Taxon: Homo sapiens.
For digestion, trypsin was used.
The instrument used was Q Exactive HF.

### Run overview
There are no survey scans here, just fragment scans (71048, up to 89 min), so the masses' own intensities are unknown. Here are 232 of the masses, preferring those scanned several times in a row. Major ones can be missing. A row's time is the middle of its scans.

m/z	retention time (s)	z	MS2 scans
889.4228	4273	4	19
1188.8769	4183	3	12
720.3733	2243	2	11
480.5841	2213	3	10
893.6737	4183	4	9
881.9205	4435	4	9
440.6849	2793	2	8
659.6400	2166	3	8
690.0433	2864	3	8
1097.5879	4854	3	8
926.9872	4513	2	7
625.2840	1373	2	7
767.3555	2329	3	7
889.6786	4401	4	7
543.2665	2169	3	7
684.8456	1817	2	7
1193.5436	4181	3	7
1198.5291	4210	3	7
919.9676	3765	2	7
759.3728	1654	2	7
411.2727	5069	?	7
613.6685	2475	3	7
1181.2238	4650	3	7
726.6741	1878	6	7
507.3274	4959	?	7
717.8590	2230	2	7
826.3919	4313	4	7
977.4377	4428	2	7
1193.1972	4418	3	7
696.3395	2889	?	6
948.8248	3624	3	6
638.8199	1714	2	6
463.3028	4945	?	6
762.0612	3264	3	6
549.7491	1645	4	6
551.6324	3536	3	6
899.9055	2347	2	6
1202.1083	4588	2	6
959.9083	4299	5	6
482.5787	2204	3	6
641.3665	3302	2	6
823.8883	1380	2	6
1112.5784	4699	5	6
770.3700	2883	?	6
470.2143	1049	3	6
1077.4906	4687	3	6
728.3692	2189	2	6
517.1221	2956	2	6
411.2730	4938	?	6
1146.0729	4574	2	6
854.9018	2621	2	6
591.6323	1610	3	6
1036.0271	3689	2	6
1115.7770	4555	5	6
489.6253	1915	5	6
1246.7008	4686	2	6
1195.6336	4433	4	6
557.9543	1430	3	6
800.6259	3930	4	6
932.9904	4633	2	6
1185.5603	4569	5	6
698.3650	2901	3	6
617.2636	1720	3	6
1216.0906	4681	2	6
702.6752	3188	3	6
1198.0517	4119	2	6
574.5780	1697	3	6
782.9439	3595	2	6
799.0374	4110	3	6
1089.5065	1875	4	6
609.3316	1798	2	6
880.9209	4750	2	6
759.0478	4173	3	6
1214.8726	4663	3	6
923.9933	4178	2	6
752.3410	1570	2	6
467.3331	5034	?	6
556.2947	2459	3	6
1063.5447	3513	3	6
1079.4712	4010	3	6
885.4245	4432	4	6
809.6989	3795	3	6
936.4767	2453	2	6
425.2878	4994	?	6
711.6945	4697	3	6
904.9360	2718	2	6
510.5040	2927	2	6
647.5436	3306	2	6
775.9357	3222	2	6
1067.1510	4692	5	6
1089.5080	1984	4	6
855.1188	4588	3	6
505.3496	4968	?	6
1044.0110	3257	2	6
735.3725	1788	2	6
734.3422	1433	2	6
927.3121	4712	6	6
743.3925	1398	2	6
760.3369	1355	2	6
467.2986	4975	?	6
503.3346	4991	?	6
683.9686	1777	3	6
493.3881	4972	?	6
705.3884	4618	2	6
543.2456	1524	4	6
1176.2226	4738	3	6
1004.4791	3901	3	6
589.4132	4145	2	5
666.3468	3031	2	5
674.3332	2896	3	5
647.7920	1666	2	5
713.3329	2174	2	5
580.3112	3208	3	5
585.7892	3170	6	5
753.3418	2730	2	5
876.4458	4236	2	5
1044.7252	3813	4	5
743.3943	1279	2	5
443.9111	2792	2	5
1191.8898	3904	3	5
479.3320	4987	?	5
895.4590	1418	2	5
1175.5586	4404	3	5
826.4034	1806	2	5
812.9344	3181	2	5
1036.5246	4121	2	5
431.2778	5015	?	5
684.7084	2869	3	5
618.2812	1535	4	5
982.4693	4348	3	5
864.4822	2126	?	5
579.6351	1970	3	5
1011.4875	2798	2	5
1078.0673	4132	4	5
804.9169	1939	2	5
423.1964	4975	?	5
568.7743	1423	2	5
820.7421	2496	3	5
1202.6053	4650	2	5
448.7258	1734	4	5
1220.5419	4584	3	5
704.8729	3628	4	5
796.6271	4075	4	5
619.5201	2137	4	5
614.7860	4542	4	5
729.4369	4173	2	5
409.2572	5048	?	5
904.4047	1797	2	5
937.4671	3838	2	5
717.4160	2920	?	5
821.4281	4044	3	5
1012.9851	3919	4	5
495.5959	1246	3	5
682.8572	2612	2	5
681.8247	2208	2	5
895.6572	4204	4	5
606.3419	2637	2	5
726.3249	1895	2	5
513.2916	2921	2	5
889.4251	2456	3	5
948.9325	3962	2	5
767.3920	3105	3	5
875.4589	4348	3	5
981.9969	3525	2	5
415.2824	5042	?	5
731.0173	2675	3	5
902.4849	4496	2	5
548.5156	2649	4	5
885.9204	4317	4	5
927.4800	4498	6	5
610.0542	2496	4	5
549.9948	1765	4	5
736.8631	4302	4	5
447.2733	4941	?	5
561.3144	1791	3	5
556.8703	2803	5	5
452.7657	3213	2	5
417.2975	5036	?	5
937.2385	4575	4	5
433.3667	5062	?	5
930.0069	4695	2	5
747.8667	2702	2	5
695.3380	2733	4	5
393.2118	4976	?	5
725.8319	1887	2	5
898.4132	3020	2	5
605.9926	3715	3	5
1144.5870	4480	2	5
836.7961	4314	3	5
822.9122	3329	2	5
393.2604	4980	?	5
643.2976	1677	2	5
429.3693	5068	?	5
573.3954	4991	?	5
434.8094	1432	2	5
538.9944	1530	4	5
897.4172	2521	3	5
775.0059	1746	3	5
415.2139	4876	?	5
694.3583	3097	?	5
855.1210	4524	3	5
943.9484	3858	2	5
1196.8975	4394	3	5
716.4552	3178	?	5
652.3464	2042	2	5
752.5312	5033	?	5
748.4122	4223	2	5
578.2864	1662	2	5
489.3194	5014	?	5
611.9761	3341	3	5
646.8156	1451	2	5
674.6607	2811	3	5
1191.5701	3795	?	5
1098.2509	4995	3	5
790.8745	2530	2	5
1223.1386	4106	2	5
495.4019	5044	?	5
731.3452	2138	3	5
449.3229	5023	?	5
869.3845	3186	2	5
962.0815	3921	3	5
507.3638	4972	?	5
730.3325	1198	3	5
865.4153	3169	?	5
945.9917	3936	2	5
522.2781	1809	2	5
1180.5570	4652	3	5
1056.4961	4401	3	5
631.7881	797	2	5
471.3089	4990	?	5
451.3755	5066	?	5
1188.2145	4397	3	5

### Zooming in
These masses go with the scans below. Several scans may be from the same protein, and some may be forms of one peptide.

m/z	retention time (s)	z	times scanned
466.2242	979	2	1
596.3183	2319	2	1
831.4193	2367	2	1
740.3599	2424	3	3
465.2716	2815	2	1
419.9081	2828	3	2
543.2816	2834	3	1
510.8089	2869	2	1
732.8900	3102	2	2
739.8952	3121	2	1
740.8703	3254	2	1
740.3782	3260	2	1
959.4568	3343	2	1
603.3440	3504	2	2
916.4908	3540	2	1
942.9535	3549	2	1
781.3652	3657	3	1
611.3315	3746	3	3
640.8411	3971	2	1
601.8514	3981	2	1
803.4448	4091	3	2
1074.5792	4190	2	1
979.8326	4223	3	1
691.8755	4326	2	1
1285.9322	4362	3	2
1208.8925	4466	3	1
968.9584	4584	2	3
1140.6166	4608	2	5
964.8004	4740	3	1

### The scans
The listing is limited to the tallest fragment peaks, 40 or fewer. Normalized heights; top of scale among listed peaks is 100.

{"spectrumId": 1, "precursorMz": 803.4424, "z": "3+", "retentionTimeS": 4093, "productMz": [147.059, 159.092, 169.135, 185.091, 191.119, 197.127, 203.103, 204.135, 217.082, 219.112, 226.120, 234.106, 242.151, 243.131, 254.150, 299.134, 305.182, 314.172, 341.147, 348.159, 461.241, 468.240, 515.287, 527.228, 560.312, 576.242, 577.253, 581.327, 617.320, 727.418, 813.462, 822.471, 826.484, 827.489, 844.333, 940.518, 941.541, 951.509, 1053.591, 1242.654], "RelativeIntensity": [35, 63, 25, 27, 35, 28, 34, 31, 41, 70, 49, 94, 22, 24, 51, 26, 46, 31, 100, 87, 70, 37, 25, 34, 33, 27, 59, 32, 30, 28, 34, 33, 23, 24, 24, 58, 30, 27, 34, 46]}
Hits:
1. KTAALQNVNILGSFELQLYTGK 0.99
Fragment matches:
y2 +GK	204.135
y3 +T	305.182
y4 +Y	468.240
y5 +L	581.327
y7 +LQ	822.471
y8 +E	951.509
y11 +GSF	1242.654
b7	727.418
b8 +V	826.484
b9 +N	940.518
b10 +I	1053.591
b8 iso1	827.489

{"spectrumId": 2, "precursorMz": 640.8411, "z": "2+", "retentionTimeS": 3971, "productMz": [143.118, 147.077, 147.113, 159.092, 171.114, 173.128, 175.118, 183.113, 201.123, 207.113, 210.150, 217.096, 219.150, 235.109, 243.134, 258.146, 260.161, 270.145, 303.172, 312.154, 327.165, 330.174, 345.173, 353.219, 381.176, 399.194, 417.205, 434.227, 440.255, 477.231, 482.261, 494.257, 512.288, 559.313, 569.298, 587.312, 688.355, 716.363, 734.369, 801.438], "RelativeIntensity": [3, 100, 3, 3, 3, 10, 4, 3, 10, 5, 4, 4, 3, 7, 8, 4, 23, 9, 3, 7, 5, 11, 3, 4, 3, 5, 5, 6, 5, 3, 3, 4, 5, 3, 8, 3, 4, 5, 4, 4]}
Hits:
1. FSLESLGISSLQ 0.99
Fragment matches:
y1 +Q	147.077
y2 +L	260.161
y4 +SS	434.227
b2 +FS	235.109
b4 +LE	477.231
b7 +SLG	734.369
y2-NH3	243.134
y4-NH3	417.205
y6-NH3	587.312
b2-H2O	217.096
b7-H2O	716.363
a2	207.113
int LG-CO	143.118
int LG	171.114
int SL-CO	173.128
int SL-H2O	183.113
int SL	201.123
int SLG	258.146

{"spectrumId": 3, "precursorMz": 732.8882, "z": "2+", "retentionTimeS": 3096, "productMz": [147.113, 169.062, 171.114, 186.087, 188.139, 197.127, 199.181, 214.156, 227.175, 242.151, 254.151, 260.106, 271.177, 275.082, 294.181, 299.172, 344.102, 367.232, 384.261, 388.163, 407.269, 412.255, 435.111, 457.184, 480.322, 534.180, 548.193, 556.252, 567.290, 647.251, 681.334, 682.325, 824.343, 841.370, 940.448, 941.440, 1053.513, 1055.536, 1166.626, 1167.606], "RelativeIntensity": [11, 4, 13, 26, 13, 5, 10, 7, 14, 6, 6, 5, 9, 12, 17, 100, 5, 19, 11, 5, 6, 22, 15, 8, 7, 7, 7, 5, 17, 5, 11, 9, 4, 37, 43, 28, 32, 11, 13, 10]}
Hits:
1. IGQLLVC(+57.02)NC(+57.02)IFK 0.99
Fragment matches:
y1 +K	147.113
y2 +F	294.181
y3 +I	407.269
y4 +C(+57.02)	567.290
y5 +N	681.334
y6 +C(+57.02)	841.370
y7 +V	940.448
y8 +L	1053.513
y9 +L	1166.626
b2 +IG	171.114
b3 +Q	299.172
b4 +L	412.255
y6-NH3	824.343
a3	271.177
a4	384.261
int GQ	186.087
int LL-CO	199.181
int QL-CO	214.156
int LL	227.175
int QL	242.151
int VC(+57.02)	260.106
int C(+57.02)N	275.082
int NC(+57.02)I	388.163
int C(+57.02)NC(+57.02)	435.111
int VC(+57.02)NC(+57.02)	534.180
int C(+57.02)NC(+57.02)I	548.193

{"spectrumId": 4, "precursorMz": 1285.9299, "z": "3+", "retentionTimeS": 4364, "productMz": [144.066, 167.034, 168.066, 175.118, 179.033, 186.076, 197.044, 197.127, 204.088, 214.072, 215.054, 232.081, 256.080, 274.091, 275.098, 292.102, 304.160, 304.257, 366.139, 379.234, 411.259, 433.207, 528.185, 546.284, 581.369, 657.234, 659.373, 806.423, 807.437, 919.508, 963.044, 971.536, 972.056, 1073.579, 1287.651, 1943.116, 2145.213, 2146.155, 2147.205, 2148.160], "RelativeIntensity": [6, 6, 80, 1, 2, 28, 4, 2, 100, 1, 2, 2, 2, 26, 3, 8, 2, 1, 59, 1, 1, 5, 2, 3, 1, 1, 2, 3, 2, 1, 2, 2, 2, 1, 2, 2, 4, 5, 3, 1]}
Hits:
1. VPVTLALN(+1913.68)NTLFLIEER 0.90
Fragment matches:
y1 +R	175.118
y2 +E	304.160
y3 +E	433.207
y4 +I	546.284
y5 +L	659.373
y7 +LF	919.508
b2 +VP	197.127
b6	581.369
b4-H2O	379.234
HexNAc fragment	144.066
HexNAc-2H2O	168.066
HexNAc-H2O	186.076
HexNAc	204.088
NeuAc-H2O	274.091
NeuAc	292.102
HexHexNAc	366.139
Hex2HexNAc	528.185
HexHexNAcNeuAc	657.234
Y0++	971.536
Y1	2145.213
int PVTL	411.259

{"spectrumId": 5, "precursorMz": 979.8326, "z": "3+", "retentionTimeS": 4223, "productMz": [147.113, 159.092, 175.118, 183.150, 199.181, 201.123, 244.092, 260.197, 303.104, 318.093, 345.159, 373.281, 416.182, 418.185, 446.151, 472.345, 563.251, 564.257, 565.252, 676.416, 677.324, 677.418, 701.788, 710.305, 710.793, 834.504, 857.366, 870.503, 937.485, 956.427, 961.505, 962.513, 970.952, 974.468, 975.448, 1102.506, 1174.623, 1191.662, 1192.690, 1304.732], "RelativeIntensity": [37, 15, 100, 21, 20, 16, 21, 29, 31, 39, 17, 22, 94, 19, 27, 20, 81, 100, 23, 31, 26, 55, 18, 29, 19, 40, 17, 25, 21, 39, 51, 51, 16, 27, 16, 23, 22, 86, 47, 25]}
Hits:
1. ENFLHM(+15.99)SVQSDDVLLGNSVNFTVILK with an M+2 precursor 0.85
Fragment matches:
y1 +K	147.113
y2 +L	260.197
y3 +I	373.281
y4 +V	472.345
y7 +NFT	834.504
y11	1191.662
y12 +L	1304.732
b2 +EN	244.092
b9	1102.506
b12++ +SDD	710.305
b7-H2O	857.366
b8-H2O	956.427
b12-NH3++	701.788
int SDD	318.093
int QSDD	446.151

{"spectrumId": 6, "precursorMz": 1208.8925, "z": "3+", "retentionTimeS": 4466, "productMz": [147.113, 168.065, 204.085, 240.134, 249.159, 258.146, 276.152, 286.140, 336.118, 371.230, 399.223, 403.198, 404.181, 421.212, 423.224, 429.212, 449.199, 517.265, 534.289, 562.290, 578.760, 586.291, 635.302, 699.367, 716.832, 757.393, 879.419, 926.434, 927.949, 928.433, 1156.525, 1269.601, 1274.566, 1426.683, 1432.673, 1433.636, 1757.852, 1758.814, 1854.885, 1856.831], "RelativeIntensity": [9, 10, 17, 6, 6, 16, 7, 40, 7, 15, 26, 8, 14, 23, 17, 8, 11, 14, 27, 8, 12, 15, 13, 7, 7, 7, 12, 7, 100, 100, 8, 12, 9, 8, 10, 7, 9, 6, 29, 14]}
Hits:
1. EALKDEYDDLSDLTAAQQETLSDWESQFTFK with an M+1 precursor 0.55
Fragment matches:
y1 +K	147.113
y6	757.393
y10	1274.566
y15-NH3	1856.831
y15-H2O++	928.433

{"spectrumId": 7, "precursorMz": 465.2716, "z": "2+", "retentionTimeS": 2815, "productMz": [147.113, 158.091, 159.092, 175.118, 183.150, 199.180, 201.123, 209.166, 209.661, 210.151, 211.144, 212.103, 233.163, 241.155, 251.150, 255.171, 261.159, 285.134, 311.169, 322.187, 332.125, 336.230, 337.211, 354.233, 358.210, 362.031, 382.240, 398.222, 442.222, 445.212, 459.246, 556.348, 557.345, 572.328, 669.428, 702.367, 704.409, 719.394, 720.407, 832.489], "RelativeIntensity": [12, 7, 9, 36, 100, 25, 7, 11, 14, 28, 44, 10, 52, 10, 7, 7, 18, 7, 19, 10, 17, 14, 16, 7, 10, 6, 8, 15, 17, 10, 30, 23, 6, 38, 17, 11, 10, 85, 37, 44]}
Hits:
1. PLFIHFR 0.99
Fragment matches:
y1 +R	175.118
y2 +F	322.187
y3 +H	459.246
y4 +I	572.328
y5 +F	719.394
b2 +PL	211.144
b3 +F	358.210
y1-NH3	158.091
y3-NH3	442.222
y5-NH3	702.367
a2	183.150
int LF-CO	233.163
int IH	251.150
int LF	261.159
int HF	285.134

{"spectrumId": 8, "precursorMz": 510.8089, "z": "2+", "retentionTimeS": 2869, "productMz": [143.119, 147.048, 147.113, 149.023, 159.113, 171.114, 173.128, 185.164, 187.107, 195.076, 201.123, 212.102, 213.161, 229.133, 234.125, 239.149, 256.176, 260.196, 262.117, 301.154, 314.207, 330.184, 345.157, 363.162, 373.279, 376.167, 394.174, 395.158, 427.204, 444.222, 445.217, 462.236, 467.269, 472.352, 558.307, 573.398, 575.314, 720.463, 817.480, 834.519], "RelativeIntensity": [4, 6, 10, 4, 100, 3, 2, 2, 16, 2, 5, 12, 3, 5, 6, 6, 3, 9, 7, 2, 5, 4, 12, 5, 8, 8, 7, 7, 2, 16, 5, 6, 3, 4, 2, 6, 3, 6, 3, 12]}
Hits:
1. SVNFTVILK 0.99
Fragment matches:
y1 +K	147.113
y2 +L	260.196
y3 +I	373.279
y4 +V	472.352
y5 +T	573.398
y6 +F	720.463
y7 +N	834.519
b2 +SV	187.107
b3 +N	301.154
y7-NH3	817.480
a2	159.113
int TV-CO	173.128
int VI-CO	185.164
int TV	201.123
int VI	213.161
int NF-CO	234.125
int NF	262.117
int TVI	314.207
int VNFT	462.236

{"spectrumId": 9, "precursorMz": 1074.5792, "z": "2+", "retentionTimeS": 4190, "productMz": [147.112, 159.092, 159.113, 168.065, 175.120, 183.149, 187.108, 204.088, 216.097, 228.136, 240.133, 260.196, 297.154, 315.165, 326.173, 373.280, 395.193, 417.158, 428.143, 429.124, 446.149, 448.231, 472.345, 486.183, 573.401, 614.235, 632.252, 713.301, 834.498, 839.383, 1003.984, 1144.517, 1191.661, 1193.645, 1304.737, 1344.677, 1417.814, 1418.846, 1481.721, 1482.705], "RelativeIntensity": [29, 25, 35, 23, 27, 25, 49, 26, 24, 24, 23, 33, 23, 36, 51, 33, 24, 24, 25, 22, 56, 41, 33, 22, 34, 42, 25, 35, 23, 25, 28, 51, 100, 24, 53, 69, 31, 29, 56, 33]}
Against scan 8, the neutral mass is about 1127.54 Da heavier. Recurring here: scan 8's b2, y1, y2, y3, y4 and y5.
Hits:
1. SVQSDDVLLGNSVNFTVILK 0.99
Fragment matches:
y1 +K	147.112
y2 +L	260.196
y3 +I	373.280
y4 +V	472.345
y5 +T	573.401
y7 +NF	834.498
y11	1191.661
y12 +L	1304.737
y13 +L	1417.814
b2 +SV	187.108
b3 +Q	315.165
b6 +SDD	632.252
b3-H2O	297.154
b6-H2O	614.235
b7-H2O	713.301
a2	159.113
int QS	216.097
int SDDV	417.158
int QSDD	446.149

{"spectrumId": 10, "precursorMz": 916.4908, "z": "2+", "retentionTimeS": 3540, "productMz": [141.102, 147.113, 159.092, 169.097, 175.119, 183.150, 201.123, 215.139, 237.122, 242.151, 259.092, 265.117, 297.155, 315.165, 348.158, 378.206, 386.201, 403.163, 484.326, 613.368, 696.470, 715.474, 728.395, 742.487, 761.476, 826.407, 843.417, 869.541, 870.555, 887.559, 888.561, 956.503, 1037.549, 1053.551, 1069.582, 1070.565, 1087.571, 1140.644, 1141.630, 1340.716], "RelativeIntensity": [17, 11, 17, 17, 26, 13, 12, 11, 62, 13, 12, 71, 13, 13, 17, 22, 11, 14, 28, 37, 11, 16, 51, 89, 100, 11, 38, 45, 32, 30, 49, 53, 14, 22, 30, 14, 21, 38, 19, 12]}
Hits:
1. TYINSLAILDDEPVIR 0.99
Fragment matches:
y1 +R	175.119
y4 +PVI	484.326
y5 +E	613.368
y6 +D	728.395
y7 +D	843.417
y8 +L	956.503
y9 +I	1069.582
y10 +A	1140.644
y12 +SL	1340.716
b2 +TY	265.117
b3 +I	378.206
y7-NH3	826.407
b10-NH3	1087.571
a2	237.122
int SL	201.123
int INS-H2O	297.155
int INS	315.165
int NSLA	386.201

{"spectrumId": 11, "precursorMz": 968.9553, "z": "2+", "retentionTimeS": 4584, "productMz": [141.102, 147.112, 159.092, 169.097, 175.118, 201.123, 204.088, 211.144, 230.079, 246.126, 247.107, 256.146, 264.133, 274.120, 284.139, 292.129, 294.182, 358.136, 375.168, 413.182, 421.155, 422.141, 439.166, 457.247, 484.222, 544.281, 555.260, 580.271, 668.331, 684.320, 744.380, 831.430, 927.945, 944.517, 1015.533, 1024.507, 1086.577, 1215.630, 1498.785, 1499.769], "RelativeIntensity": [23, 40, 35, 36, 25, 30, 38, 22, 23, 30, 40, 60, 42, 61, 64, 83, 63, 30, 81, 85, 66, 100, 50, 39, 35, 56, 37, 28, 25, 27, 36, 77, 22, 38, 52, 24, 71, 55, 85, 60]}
Hits:
1. QYM(+15.99)PWEAALSSLSYFK 0.90
Fragment matches:
y1 +K	147.112
y2 +F	294.182
y3 +Y	457.247
y4 +S	544.281
y6 +SL	744.380
y7 +S	831.430
y8 +L	944.517
y9 +A	1015.533
y10 +A	1086.577
y11 +E	1215.630
y13 +PW	1498.785
b2 +QY	292.129
b3 +M(+15.99)	439.166
b2-H2O	274.120
b3-CH4SO	375.168
b3-H2O	421.155
b3-NH3	422.141
a2	264.133
int LS	201.123
int PW-CO	256.146
int PW	284.139
int PWE	413.182
int PWEA	484.222
int PWEAA	555.260
W immonium	159.092

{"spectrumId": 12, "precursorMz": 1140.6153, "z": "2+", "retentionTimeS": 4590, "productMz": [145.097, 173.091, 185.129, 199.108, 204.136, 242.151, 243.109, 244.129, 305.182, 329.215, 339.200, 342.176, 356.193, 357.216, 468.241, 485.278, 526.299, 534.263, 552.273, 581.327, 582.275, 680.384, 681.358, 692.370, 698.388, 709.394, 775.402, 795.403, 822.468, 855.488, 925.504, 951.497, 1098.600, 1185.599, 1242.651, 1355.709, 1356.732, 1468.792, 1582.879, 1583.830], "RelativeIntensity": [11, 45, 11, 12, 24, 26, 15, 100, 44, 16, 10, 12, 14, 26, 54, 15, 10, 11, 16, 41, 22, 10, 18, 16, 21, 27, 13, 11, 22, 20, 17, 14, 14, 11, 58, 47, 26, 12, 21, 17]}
Against scan 1, the neutral mass is about 128.09 Da lighter. Shared peaks include scan 1's y2, y3, y4, y5, y7, y8 and y11. Moved by the same mass: scan 1's b8 to 698.388 (b7 here), b10 to 925.504 (b9 here).
Hits:
1. TAALQNVNILGSFELQLYTGK 0.99
Fragment matches:
y2 +GK	204.136
y3 +T	305.182
y4 +Y	468.241
y5 +L	581.327
y6 +Q	709.394
y7 +L	822.468
y8 +E	951.497
y9 +F	1098.600
y10 +S	1185.599
y11 +G	1242.651
y12 +L	1355.709
y13 +I	1468.792
y14 +N	1582.879
b2 +TA	173.091
b3 +A	244.129
b4 +L	357.216
b5 +Q	485.278
b7 +NV	698.388
b9 +NI	925.504
y6-NH3	692.370
b4-H2O	339.200
b7-H2O	680.384
b7-NH3	681.358
b8-NH3	795.403
a2	145.097
a4	329.215
int AL	185.129
int LQ	242.151
int QN	243.109
int QNV	342.176
int LQN	356.193

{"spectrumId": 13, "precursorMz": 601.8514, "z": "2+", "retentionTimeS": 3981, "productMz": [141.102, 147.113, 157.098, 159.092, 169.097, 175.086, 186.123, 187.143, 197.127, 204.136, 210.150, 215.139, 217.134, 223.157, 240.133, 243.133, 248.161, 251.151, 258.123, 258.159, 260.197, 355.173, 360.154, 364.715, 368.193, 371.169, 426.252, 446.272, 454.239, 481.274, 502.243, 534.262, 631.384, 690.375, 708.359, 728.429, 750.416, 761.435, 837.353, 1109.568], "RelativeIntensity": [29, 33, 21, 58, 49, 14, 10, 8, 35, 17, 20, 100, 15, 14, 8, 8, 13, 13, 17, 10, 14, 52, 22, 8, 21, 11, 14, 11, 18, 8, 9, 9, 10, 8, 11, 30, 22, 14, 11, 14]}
Hits:
1. VGATLALMWLK 0.99
Fragment matches:
y1 +K	147.113
y2 +L	260.197
y3 +W	446.272
y6 +ALM	761.435
b2 +VG	157.098
W immonium	159.092

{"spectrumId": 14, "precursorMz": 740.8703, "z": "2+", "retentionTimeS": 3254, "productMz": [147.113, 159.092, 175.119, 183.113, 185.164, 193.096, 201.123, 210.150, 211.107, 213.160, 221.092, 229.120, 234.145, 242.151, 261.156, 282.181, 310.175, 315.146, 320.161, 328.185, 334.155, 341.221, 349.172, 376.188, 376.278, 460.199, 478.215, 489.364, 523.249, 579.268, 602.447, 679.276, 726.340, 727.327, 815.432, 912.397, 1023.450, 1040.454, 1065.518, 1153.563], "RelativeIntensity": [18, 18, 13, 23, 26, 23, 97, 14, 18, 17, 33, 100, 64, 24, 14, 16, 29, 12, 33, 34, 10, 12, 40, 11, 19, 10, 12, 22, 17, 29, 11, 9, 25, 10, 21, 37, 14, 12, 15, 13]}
Hits:
1. EVVLQWFTEN(+0.98)SK 0.99
Fragment matches:
y1 +K	147.113
y2 +S	234.145
y3 +N(+0.98)	349.172
y4 +E	478.215
y5 +T	579.268
y6 +F	726.340
y7 +W	912.397
y8 +Q	1040.454
y9 +L	1153.563
b2 +EV	229.120
b3 +V	328.185
y4-H2O	460.199
y8-NH3	1023.450
b2-H2O	211.107
b3-H2O	310.175
a2	201.123
int VL-CO	185.164
int VL	213.160
int LQ	242.151
int QW	315.146
int WF	334.155
int VLQ	341.221
W immonium	159.092

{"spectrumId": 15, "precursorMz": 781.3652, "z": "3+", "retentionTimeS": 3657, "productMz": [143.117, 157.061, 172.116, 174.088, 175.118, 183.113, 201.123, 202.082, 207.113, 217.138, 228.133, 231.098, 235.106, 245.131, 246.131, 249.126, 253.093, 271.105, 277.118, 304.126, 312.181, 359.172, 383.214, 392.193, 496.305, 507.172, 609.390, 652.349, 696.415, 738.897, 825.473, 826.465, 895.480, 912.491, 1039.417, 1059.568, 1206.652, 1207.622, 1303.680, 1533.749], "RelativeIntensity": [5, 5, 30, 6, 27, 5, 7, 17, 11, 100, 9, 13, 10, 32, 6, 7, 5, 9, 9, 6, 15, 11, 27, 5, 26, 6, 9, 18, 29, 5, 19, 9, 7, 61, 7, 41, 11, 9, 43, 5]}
Hits:
1. MLNSSFEDDPFFSESILAHR 0.99
Fragment matches:
y1 +R	175.118
y2 +H	312.181
y3 +A	383.214
y4 +L	496.305
y5 +I	609.390
y6 +S	696.415
y7 +E	825.473
y8 +S	912.491
y9 +F	1059.568
y10 +F	1206.652
y11 +P	1303.680
y11++	652.349
y13 +DD	1533.749
b2 +ML	245.131
b3 +N	359.172
b9	1039.417
y8-NH3	895.480
a2	217.138
int NS-CO	174.088
int SI-H2O	183.113
int SI	201.123
int NS	202.082
int FE-CO	249.126
int FE	277.118

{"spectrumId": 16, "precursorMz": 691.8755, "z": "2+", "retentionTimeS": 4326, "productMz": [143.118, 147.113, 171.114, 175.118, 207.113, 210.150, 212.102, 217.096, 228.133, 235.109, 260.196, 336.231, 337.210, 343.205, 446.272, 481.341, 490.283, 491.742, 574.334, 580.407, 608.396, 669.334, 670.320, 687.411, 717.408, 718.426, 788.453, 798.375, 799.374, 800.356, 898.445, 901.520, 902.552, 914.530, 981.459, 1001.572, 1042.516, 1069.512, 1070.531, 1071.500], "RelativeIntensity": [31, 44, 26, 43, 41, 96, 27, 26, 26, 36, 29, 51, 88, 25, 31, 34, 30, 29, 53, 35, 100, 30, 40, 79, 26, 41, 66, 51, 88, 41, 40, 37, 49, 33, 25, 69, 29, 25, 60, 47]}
Hits:
1. FSFSNLIQAVTR 0.99
Fragment matches:
y1 +R	175.118
y4 +AVT	446.272
y5 +Q	574.334
y6 +I	687.411
y8 +NL	914.530
y9 +S	1001.572
b2 +FS	235.109
b2-H2O	217.096
a2	207.113

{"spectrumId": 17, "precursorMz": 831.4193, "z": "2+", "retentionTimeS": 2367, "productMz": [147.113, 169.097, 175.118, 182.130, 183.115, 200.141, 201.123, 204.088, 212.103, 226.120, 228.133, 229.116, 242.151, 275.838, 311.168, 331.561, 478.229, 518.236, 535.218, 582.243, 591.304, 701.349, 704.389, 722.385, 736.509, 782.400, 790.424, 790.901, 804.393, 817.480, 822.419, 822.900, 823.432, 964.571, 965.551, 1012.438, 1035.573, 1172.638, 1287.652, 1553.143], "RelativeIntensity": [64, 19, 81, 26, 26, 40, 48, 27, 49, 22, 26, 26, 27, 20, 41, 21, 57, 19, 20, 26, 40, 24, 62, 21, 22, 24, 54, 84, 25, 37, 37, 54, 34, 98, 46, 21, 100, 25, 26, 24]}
Hits:
1. QVM(+15.99)DHAFLLLSSER 0.99
Fragment matches:
y1 +R	175.118
y4 +SSE	478.229
y5 +L	591.304
y6 +L	704.389
y7 +L	817.480
y9 +AF	1035.573
y10 +H	1172.638
y11 +D	1287.652
b2 +QV	228.133
b3-CH4SO	311.168
a2	200.141
prec-H2O++	822.419
prec-NH3++	822.900

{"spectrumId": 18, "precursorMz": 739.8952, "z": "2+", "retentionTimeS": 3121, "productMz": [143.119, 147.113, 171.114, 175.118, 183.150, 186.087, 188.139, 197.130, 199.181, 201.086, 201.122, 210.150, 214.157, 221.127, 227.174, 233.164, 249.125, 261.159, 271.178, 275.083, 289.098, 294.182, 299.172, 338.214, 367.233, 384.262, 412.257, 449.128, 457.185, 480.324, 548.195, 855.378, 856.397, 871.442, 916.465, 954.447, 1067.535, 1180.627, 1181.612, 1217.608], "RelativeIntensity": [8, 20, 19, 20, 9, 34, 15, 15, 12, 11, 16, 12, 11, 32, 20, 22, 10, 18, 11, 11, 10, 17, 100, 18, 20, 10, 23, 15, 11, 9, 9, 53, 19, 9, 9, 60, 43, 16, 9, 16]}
Compared with scan 3, this peptide measures about 14.01 Da heavier. The peaks in common include scan 3's b2, b3, b4, y1 and y2. Shifted by that mass: scan 3's y6 to 855.378, y7 to 954.447, y8 to 1067.535, y9 to 1180.627.
Hits:
1. IGQLLVC(+71.04)NC(+57.02)IFK 0.70
Fragment matches:
y1 +K	147.113
y2 +F	294.182
y6	855.378
y7 +V	954.447
y8 +L	1067.535
y9 +L	1180.627
b2 +IG	171.114
b3 +Q	299.172
b4 +L	412.257
a2	143.119
a3	271.178
a4	384.262
int GQ	186.087
int LL-CO	199.181
int LL	227.174
int IF-CO	233.164
int IF	261.159
int NC(+57.02)	275.083
int C(+71.04)N	289.098
int C(+71.04)NC(+57.02)	449.128
int VC(+71.04)NC(+57.02)	548.195

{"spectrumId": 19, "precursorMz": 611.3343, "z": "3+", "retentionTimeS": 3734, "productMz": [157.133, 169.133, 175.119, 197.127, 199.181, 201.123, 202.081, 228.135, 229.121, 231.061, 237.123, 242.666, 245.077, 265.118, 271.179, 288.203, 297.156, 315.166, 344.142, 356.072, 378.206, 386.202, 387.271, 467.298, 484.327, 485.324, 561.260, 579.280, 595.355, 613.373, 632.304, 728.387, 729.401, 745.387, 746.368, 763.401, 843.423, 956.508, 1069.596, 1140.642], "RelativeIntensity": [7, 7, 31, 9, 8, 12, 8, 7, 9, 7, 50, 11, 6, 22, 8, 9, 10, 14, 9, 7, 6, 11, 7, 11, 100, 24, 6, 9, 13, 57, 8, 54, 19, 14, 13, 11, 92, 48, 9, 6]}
Same neutral mass as scan 10, in a different charge state, but 3 min later. Recurring here: that scan's y1, y4, y5, y6, y7, y8, y9 and y10.
Hits:
1. TYINSLAILDDEPVIR 0.99
Fragment matches:
y1 +R	175.119
y2 +I	288.203
y3 +V	387.271
y4 +P	484.327
y4++	242.666
y5 +E	613.373
y6 +D	728.387
y7 +D	843.423
y8 +L	956.508
y9 +I	1069.596
y10 +A	1140.642
b2 +TY	265.118
b3 +I	378.206
b5 +NS	579.280
b7 +LA	763.401
y2-NH3	271.179
y4-NH3	467.298
y5-H2O	595.355
b5-H2O	561.260
b7-H2O	745.387
b7-NH3	746.368
a2	237.123
int PV-CO	169.133
int PV	197.127
int SL	201.123
int NS	202.081
int IN	228.135
int LD	229.121
int DD	231.061
int DE	245.077
int INS-H2O	297.156
int INS	315.166
int NSLA	386.202

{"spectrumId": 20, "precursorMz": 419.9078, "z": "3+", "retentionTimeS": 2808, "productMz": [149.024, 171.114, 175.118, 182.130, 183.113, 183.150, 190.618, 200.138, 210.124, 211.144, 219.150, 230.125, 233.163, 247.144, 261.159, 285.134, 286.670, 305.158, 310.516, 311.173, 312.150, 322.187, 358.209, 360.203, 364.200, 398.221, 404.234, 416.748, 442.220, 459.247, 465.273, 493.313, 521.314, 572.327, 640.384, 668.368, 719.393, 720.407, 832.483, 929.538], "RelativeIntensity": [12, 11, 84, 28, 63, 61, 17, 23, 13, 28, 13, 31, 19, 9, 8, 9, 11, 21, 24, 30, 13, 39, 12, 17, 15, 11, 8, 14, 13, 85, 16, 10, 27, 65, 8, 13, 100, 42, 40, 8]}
Compared with scan 7, the neutral mass is about 328.17 Da heavier. The peaks in common include scan 7's y1, y2, y3, y4 and y5.
Hits:
1. QVTPLFIHFR 0.99
Fragment matches:
y1 +R	175.118
y2 +F	322.187
y3 +H	459.247
y3++	230.125
y4 +I	572.327
y4++	286.670
y5 +F	719.393
y5++	360.203
y6 +L	832.483
y6++	416.748
y7 +P	929.538
y7++	465.273
y7+++	310.516
y2-NH3	305.158
y3-NH3	442.220
b2-H2O	210.124
b3-H2O	311.173
b3-NH3	312.150
b5-H2O	521.314
b6-H2O	668.368
a2	200.138
int PL-CO	183.150
int PL	211.144
int LF-CO	233.163
int LF	261.159
int HF	285.134
int PLF	358.209
int FIH	398.221

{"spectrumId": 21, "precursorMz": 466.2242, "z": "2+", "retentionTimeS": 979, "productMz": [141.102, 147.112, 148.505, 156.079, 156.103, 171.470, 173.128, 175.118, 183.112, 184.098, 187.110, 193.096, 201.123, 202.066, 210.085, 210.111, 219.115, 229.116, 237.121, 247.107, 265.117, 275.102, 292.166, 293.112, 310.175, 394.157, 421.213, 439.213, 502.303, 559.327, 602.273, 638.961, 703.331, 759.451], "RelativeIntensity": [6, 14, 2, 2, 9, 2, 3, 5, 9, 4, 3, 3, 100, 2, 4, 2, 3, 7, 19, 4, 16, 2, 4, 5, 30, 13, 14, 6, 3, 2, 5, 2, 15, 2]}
Hits:
1. DITYEYK 0.98
Fragment matches:
y1 +K	147.112
y2 +Y	310.175
y3 +E	439.213
y4 +Y	602.273
y5 +T	703.331
b2 +DI	229.116
y2-H2O	292.166
y3-H2O	421.213
a2	201.123
int TY-CO	237.121
int TY-H2O	247.107
int TY	265.117
int YE-H2O	275.102
int YE	293.112
int TYE	394.157

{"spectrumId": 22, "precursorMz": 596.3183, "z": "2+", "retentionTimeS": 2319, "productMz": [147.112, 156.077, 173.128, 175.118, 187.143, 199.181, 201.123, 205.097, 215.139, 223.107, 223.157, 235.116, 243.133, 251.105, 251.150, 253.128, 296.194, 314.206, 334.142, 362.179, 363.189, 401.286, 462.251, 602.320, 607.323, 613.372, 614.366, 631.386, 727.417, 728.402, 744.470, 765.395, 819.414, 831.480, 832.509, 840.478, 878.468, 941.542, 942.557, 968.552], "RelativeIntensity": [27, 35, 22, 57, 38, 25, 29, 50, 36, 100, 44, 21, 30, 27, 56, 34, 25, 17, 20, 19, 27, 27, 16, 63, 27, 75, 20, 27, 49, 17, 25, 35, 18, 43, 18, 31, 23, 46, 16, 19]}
Hits:
1. SYTLNPDLIR 0.99
Fragment matches:
y1 +R	175.118
y3 +LI	401.286
y5 +PD	613.372
y6 +N	727.417
y7 +L	840.478
y8 +T	941.542
b2 +SY	251.105
b3-H2O	334.142
a2	223.107

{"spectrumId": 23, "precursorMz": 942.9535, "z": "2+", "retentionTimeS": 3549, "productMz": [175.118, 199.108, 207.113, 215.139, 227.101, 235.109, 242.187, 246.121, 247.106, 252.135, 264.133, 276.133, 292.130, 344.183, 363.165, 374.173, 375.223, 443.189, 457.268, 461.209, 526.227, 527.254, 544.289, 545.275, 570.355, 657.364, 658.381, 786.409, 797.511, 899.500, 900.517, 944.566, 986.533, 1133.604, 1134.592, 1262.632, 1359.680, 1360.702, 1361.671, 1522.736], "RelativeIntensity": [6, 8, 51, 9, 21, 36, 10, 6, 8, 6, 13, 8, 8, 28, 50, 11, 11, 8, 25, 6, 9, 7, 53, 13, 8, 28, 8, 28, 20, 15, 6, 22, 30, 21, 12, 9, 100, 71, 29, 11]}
Hits:
1. SFQYPEFSIELPNTGR 0.99
Fragment matches:
y1 +R	175.118
y5	544.289
y6 +L	657.364
y7 +E	786.409
y8 +I	899.500
y9 +S	986.533
y10 +F	1133.604
y11 +E	1262.632
y12 +P	1359.680
y13 +Y	1522.736
b2 +SF	235.109
b3 +Q	363.165
b4 +Y	526.227
y5-NH3	527.254
a2	207.113
int PE-CO	199.108
int PE	227.101
int QY-CO	264.133
int FQ	276.133
int QY	292.130

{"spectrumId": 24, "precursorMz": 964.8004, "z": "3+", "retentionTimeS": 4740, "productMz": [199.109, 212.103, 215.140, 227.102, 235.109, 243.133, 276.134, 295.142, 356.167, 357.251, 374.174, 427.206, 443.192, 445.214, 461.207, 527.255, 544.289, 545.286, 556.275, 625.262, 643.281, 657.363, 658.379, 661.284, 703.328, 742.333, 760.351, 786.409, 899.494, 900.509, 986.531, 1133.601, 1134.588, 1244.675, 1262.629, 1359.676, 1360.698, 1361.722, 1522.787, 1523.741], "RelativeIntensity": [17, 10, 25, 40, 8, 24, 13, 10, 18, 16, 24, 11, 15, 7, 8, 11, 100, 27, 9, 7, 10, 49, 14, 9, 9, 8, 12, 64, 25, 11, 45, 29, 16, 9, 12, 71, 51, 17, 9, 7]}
Against scan 23, the neutral mass is about 1007.49 Da heavier. Shared peaks include scan 23's y5, y6, y7, y8, y9, y10, y11 and y12.
Hits:
1. EIMASEVFTSFQYPEFSIELPNTGR 0.99
Fragment matches:
y5	544.289
y6 +L	657.363
y7 +E	786.409
y8 +I	899.494
y9 +S	986.531
y10 +F	1133.601
y11 +E	1262.629
y12 +P	1359.676
b2 +EI	243.133
b3 +M	374.174
b4 +A	445.214
b6 +SE	661.284
b7 +V	760.351
y5-NH3	527.255
b3-H2O	356.167
b4-H2O	427.206
b6-H2O	643.281
b7-H2O	742.333
a2	215.140
int PE-CO	199.109
int PN	212.103
int PE	227.102
int SF	235.109
int FQ	276.134
int PEFSIE	703.328

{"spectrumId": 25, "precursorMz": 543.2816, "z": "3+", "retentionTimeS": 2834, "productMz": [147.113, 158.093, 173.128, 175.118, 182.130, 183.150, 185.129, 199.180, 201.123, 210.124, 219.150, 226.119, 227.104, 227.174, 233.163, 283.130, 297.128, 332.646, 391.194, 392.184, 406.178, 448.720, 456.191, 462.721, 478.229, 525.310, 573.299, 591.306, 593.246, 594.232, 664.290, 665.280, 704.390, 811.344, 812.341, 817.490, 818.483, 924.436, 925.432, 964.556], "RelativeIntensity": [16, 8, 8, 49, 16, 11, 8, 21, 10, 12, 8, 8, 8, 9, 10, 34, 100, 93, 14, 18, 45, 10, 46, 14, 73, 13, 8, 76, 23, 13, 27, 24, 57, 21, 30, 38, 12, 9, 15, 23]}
Compared with scan 17, the neutral mass is about 34.00 Da lighter. Recurring here: scan 17's y1, y4, y5, y6 and y7.
Hits:
1. QVMD(-18.01)HAFLLLSSER 0.75
Fragment matches:
y1 +R	175.118
y3 +SE	391.194
y4 +S	478.229
y5 +L	591.306
y6 +L	704.390
y7 +L	817.490
y8 +F	964.556
b4	456.191
b5 +H	593.246
b5++	297.128
b6 +A	664.290
b6++	332.646
b7 +F	811.344
b7++	406.178
b8 +L	924.436
b8++	462.721
y1-NH3	158.093
y5-H2O	573.299
b2-H2O	210.124
int LS-CO	173.128
int LL-CO	199.180
int LS	201.123
int LL	227.174

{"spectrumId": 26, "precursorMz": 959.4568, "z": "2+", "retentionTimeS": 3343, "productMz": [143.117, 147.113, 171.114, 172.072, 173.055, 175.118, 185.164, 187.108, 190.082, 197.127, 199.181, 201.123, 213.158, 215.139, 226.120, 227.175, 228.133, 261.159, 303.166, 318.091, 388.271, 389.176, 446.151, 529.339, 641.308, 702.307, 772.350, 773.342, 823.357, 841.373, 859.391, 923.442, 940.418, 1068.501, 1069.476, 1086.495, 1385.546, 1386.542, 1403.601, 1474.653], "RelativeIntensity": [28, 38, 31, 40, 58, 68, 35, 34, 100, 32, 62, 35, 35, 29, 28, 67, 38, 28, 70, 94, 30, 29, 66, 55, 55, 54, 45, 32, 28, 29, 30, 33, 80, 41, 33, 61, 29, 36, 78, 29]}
Hits:
1. ENFLHMSVQSDDVLLGN 0.90
Fragment matches:
y2 +GN	190.082
y3 +L	303.166
b5	641.308
b6 +M	772.350
b7 +S	859.391
b9 +VQ	1086.495
b12 +SDD	1403.601
b12++	702.307
y2-H2O	172.072
y2-NH3	173.055
b7-H2O	841.373
b8-H2O	940.418
b9-H2O	1068.501
b9-NH3	1069.476
b12-NH3	1386.542
int LG	171.114
int SV	187.108
int FL	261.159

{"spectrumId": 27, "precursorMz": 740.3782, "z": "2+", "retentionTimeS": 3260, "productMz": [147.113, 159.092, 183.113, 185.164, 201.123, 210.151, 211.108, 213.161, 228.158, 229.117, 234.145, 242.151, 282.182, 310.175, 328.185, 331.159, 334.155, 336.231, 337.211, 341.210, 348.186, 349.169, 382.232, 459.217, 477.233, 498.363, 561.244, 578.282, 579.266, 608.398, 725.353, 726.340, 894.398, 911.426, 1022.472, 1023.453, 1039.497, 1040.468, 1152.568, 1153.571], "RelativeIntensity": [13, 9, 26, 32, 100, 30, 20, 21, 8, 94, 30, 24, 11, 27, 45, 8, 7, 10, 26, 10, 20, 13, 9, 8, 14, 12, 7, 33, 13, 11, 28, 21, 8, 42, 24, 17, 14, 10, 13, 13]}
Relative to scan 14, this peptide measures about 0.98 Da lighter. Shared peaks include scan 14's b2, b3, y1 and y2. Moved by the same mass: that scan's y3 to 348.186, y4 to 477.233, y5 to 578.282, y6 to 725.353, y7 to 911.426.
Hits:
1. EVVLQWFTENSK 0.99
Fragment matches:
y1 +K	147.113
y2 +S	234.145
y3 +N	348.186
y4 +E	477.233
y5 +T	578.282
y6 +F	725.353
y7 +W	911.426
y8 +Q	1039.497
y9 +L	1152.568
b2 +EV	229.117
b3 +V	328.185
y3-NH3	331.159
y4-H2O	459.217
y5-NH3	561.244
y7-NH3	894.398
y8-NH3	1022.472
b2-H2O	211.108
b3-H2O	310.175
a2	201.123
int VL-CO	185.164
int VL	213.161
int LQ	242.151
int WF	334.155
W immonium	159.092
y9 iso1	1153.571

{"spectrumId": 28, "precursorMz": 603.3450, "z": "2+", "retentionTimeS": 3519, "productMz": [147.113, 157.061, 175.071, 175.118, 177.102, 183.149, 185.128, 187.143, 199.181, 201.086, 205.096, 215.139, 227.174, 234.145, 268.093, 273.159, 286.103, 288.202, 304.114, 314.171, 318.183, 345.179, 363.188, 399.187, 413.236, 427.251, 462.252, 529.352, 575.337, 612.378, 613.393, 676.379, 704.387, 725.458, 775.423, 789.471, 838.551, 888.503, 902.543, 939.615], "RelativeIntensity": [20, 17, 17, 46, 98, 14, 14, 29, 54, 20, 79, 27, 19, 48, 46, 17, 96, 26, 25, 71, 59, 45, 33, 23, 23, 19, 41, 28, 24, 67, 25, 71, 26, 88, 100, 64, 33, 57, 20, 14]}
Hits:
1. GFIIAEIVESK 0.99
Fragment matches:
y1 +K	147.113
y2 +S	234.145
y3 +E	363.188
y4 +V	462.252
y5 +I	575.337
y6 +E	704.387
y7 +A	775.423
y8 +I	888.503
b2 +GF	205.096
b3 +I	318.183
y3-H2O	345.179
a2	177.102
int IAE	314.171
int AEIV	413.236

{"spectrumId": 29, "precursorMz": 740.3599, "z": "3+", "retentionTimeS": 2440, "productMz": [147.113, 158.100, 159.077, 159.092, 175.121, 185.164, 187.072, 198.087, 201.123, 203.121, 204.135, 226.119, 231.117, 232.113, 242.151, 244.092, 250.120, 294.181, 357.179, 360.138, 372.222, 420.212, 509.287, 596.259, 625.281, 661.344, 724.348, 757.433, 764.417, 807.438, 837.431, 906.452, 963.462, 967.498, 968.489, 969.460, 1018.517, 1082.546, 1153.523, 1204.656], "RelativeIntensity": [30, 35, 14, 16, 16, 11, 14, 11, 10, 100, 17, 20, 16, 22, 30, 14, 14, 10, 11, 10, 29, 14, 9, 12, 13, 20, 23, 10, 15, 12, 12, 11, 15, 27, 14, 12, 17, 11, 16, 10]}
Hits:
1. MVNGQEELHVISM(+15.99)ETTSIGK 0.90
Fragment matches:
y1 +K	147.113
y2 +G	204.135
y9	969.460
y10 +I	1082.546
b2 +MV	231.117
a2	203.121

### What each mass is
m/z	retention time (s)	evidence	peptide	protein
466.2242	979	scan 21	DITYEYK	TGM4
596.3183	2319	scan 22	SYTLNPDLIR	ANPEP
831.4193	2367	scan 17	QVM(+15.99)DHAFLLLSSER	TGM4
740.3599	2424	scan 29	MVNGQEELHVISM(+15.99)ETTSIGK	TGM4
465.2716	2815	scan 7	PLFIHFR	ANPEP
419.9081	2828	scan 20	QVTPLFIHFR	ANPEP
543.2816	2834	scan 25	QVMD(-18.01)HAFLLLSSER (uncertain)	TGM4, if the peptide is right
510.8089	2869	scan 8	SVNFTVILK	TGM4
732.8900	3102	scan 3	IGQLLVC(+57.02)NC(+57.02)IFK	TGM4
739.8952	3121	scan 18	IGQLLVC(+71.04)NC(+57.02)IFK (uncertain)	TGM4, if the peptide is right
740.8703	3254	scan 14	EVVLQWFTEN(+0.98)SK	ANPEP
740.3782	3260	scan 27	EVVLQWFTENSK	ANPEP
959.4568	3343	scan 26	ENFLHMSVQSDDVLLGN	TGM4
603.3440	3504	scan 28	GFIIAEIVESK	TGM4
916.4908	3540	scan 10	TYINSLAILDDEPVIR	TGM4
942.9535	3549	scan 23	SFQYPEFSIELPNTGR	TGM4
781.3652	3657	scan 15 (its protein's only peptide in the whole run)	MLNSSFEDDPFFSESILAHR	MLF1 (rests on one peptide)
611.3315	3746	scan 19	TYINSLAILDDEPVIR	TGM4
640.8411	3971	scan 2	FSLESLGISSLQ	TGM4
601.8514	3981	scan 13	VGATLALMWLK	GLTP
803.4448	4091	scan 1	KTAALQNVNILGSFELQLYTGK	TGM4
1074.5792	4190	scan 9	SVQSDDVLLGNSVNFTVILK	TGM4
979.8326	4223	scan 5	ENFLHM(+15.99)SVQSDDVLLGNSVNFTVILK with an M+2 precursor	TGM4
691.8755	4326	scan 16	FSFSNLIQAVTR	ANPEP
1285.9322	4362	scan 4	VPVTLALN(+1913.68)NTLFLIEER	ANPEP
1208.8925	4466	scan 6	EALKDEYDDLSDLTAAQQETLSDWESQFTFK with an M+1 precursor (uncertain)	PGRMC1, if the peptide is right
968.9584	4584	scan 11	QYM(+15.99)PWEAALSSLSYFK	ANPEP
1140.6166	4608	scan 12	TAALQNVNILGSFELQLYTGK	TGM4
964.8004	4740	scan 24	EIMASEVFTSFQYPEFSIELPNTGR	TGM4

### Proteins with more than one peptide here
- Scans 1, 2, 3, 5, 8, 9, 10, 12, 17, 19, 21, 23, 24, 26, 28 and 29: 15 peptides of Protein-glutamine gamma-glutamyltransferase 4 (TGM4, P49221). These scans cover residues 400-419, 433-439, 449-462, 470-495, 497-518, 547-610 and 622-633 of its 684 residues. Scans 18 and 25 may belong here too.
- Scans 4, 7, 11, 14, 16, 20, 22 and 27: 7 peptides of Aminopeptidase N (ANPEP, P15144). These scans cover residues 674-706, 725-734, 846-855, 896-907 and 956-967 of its 967 residues.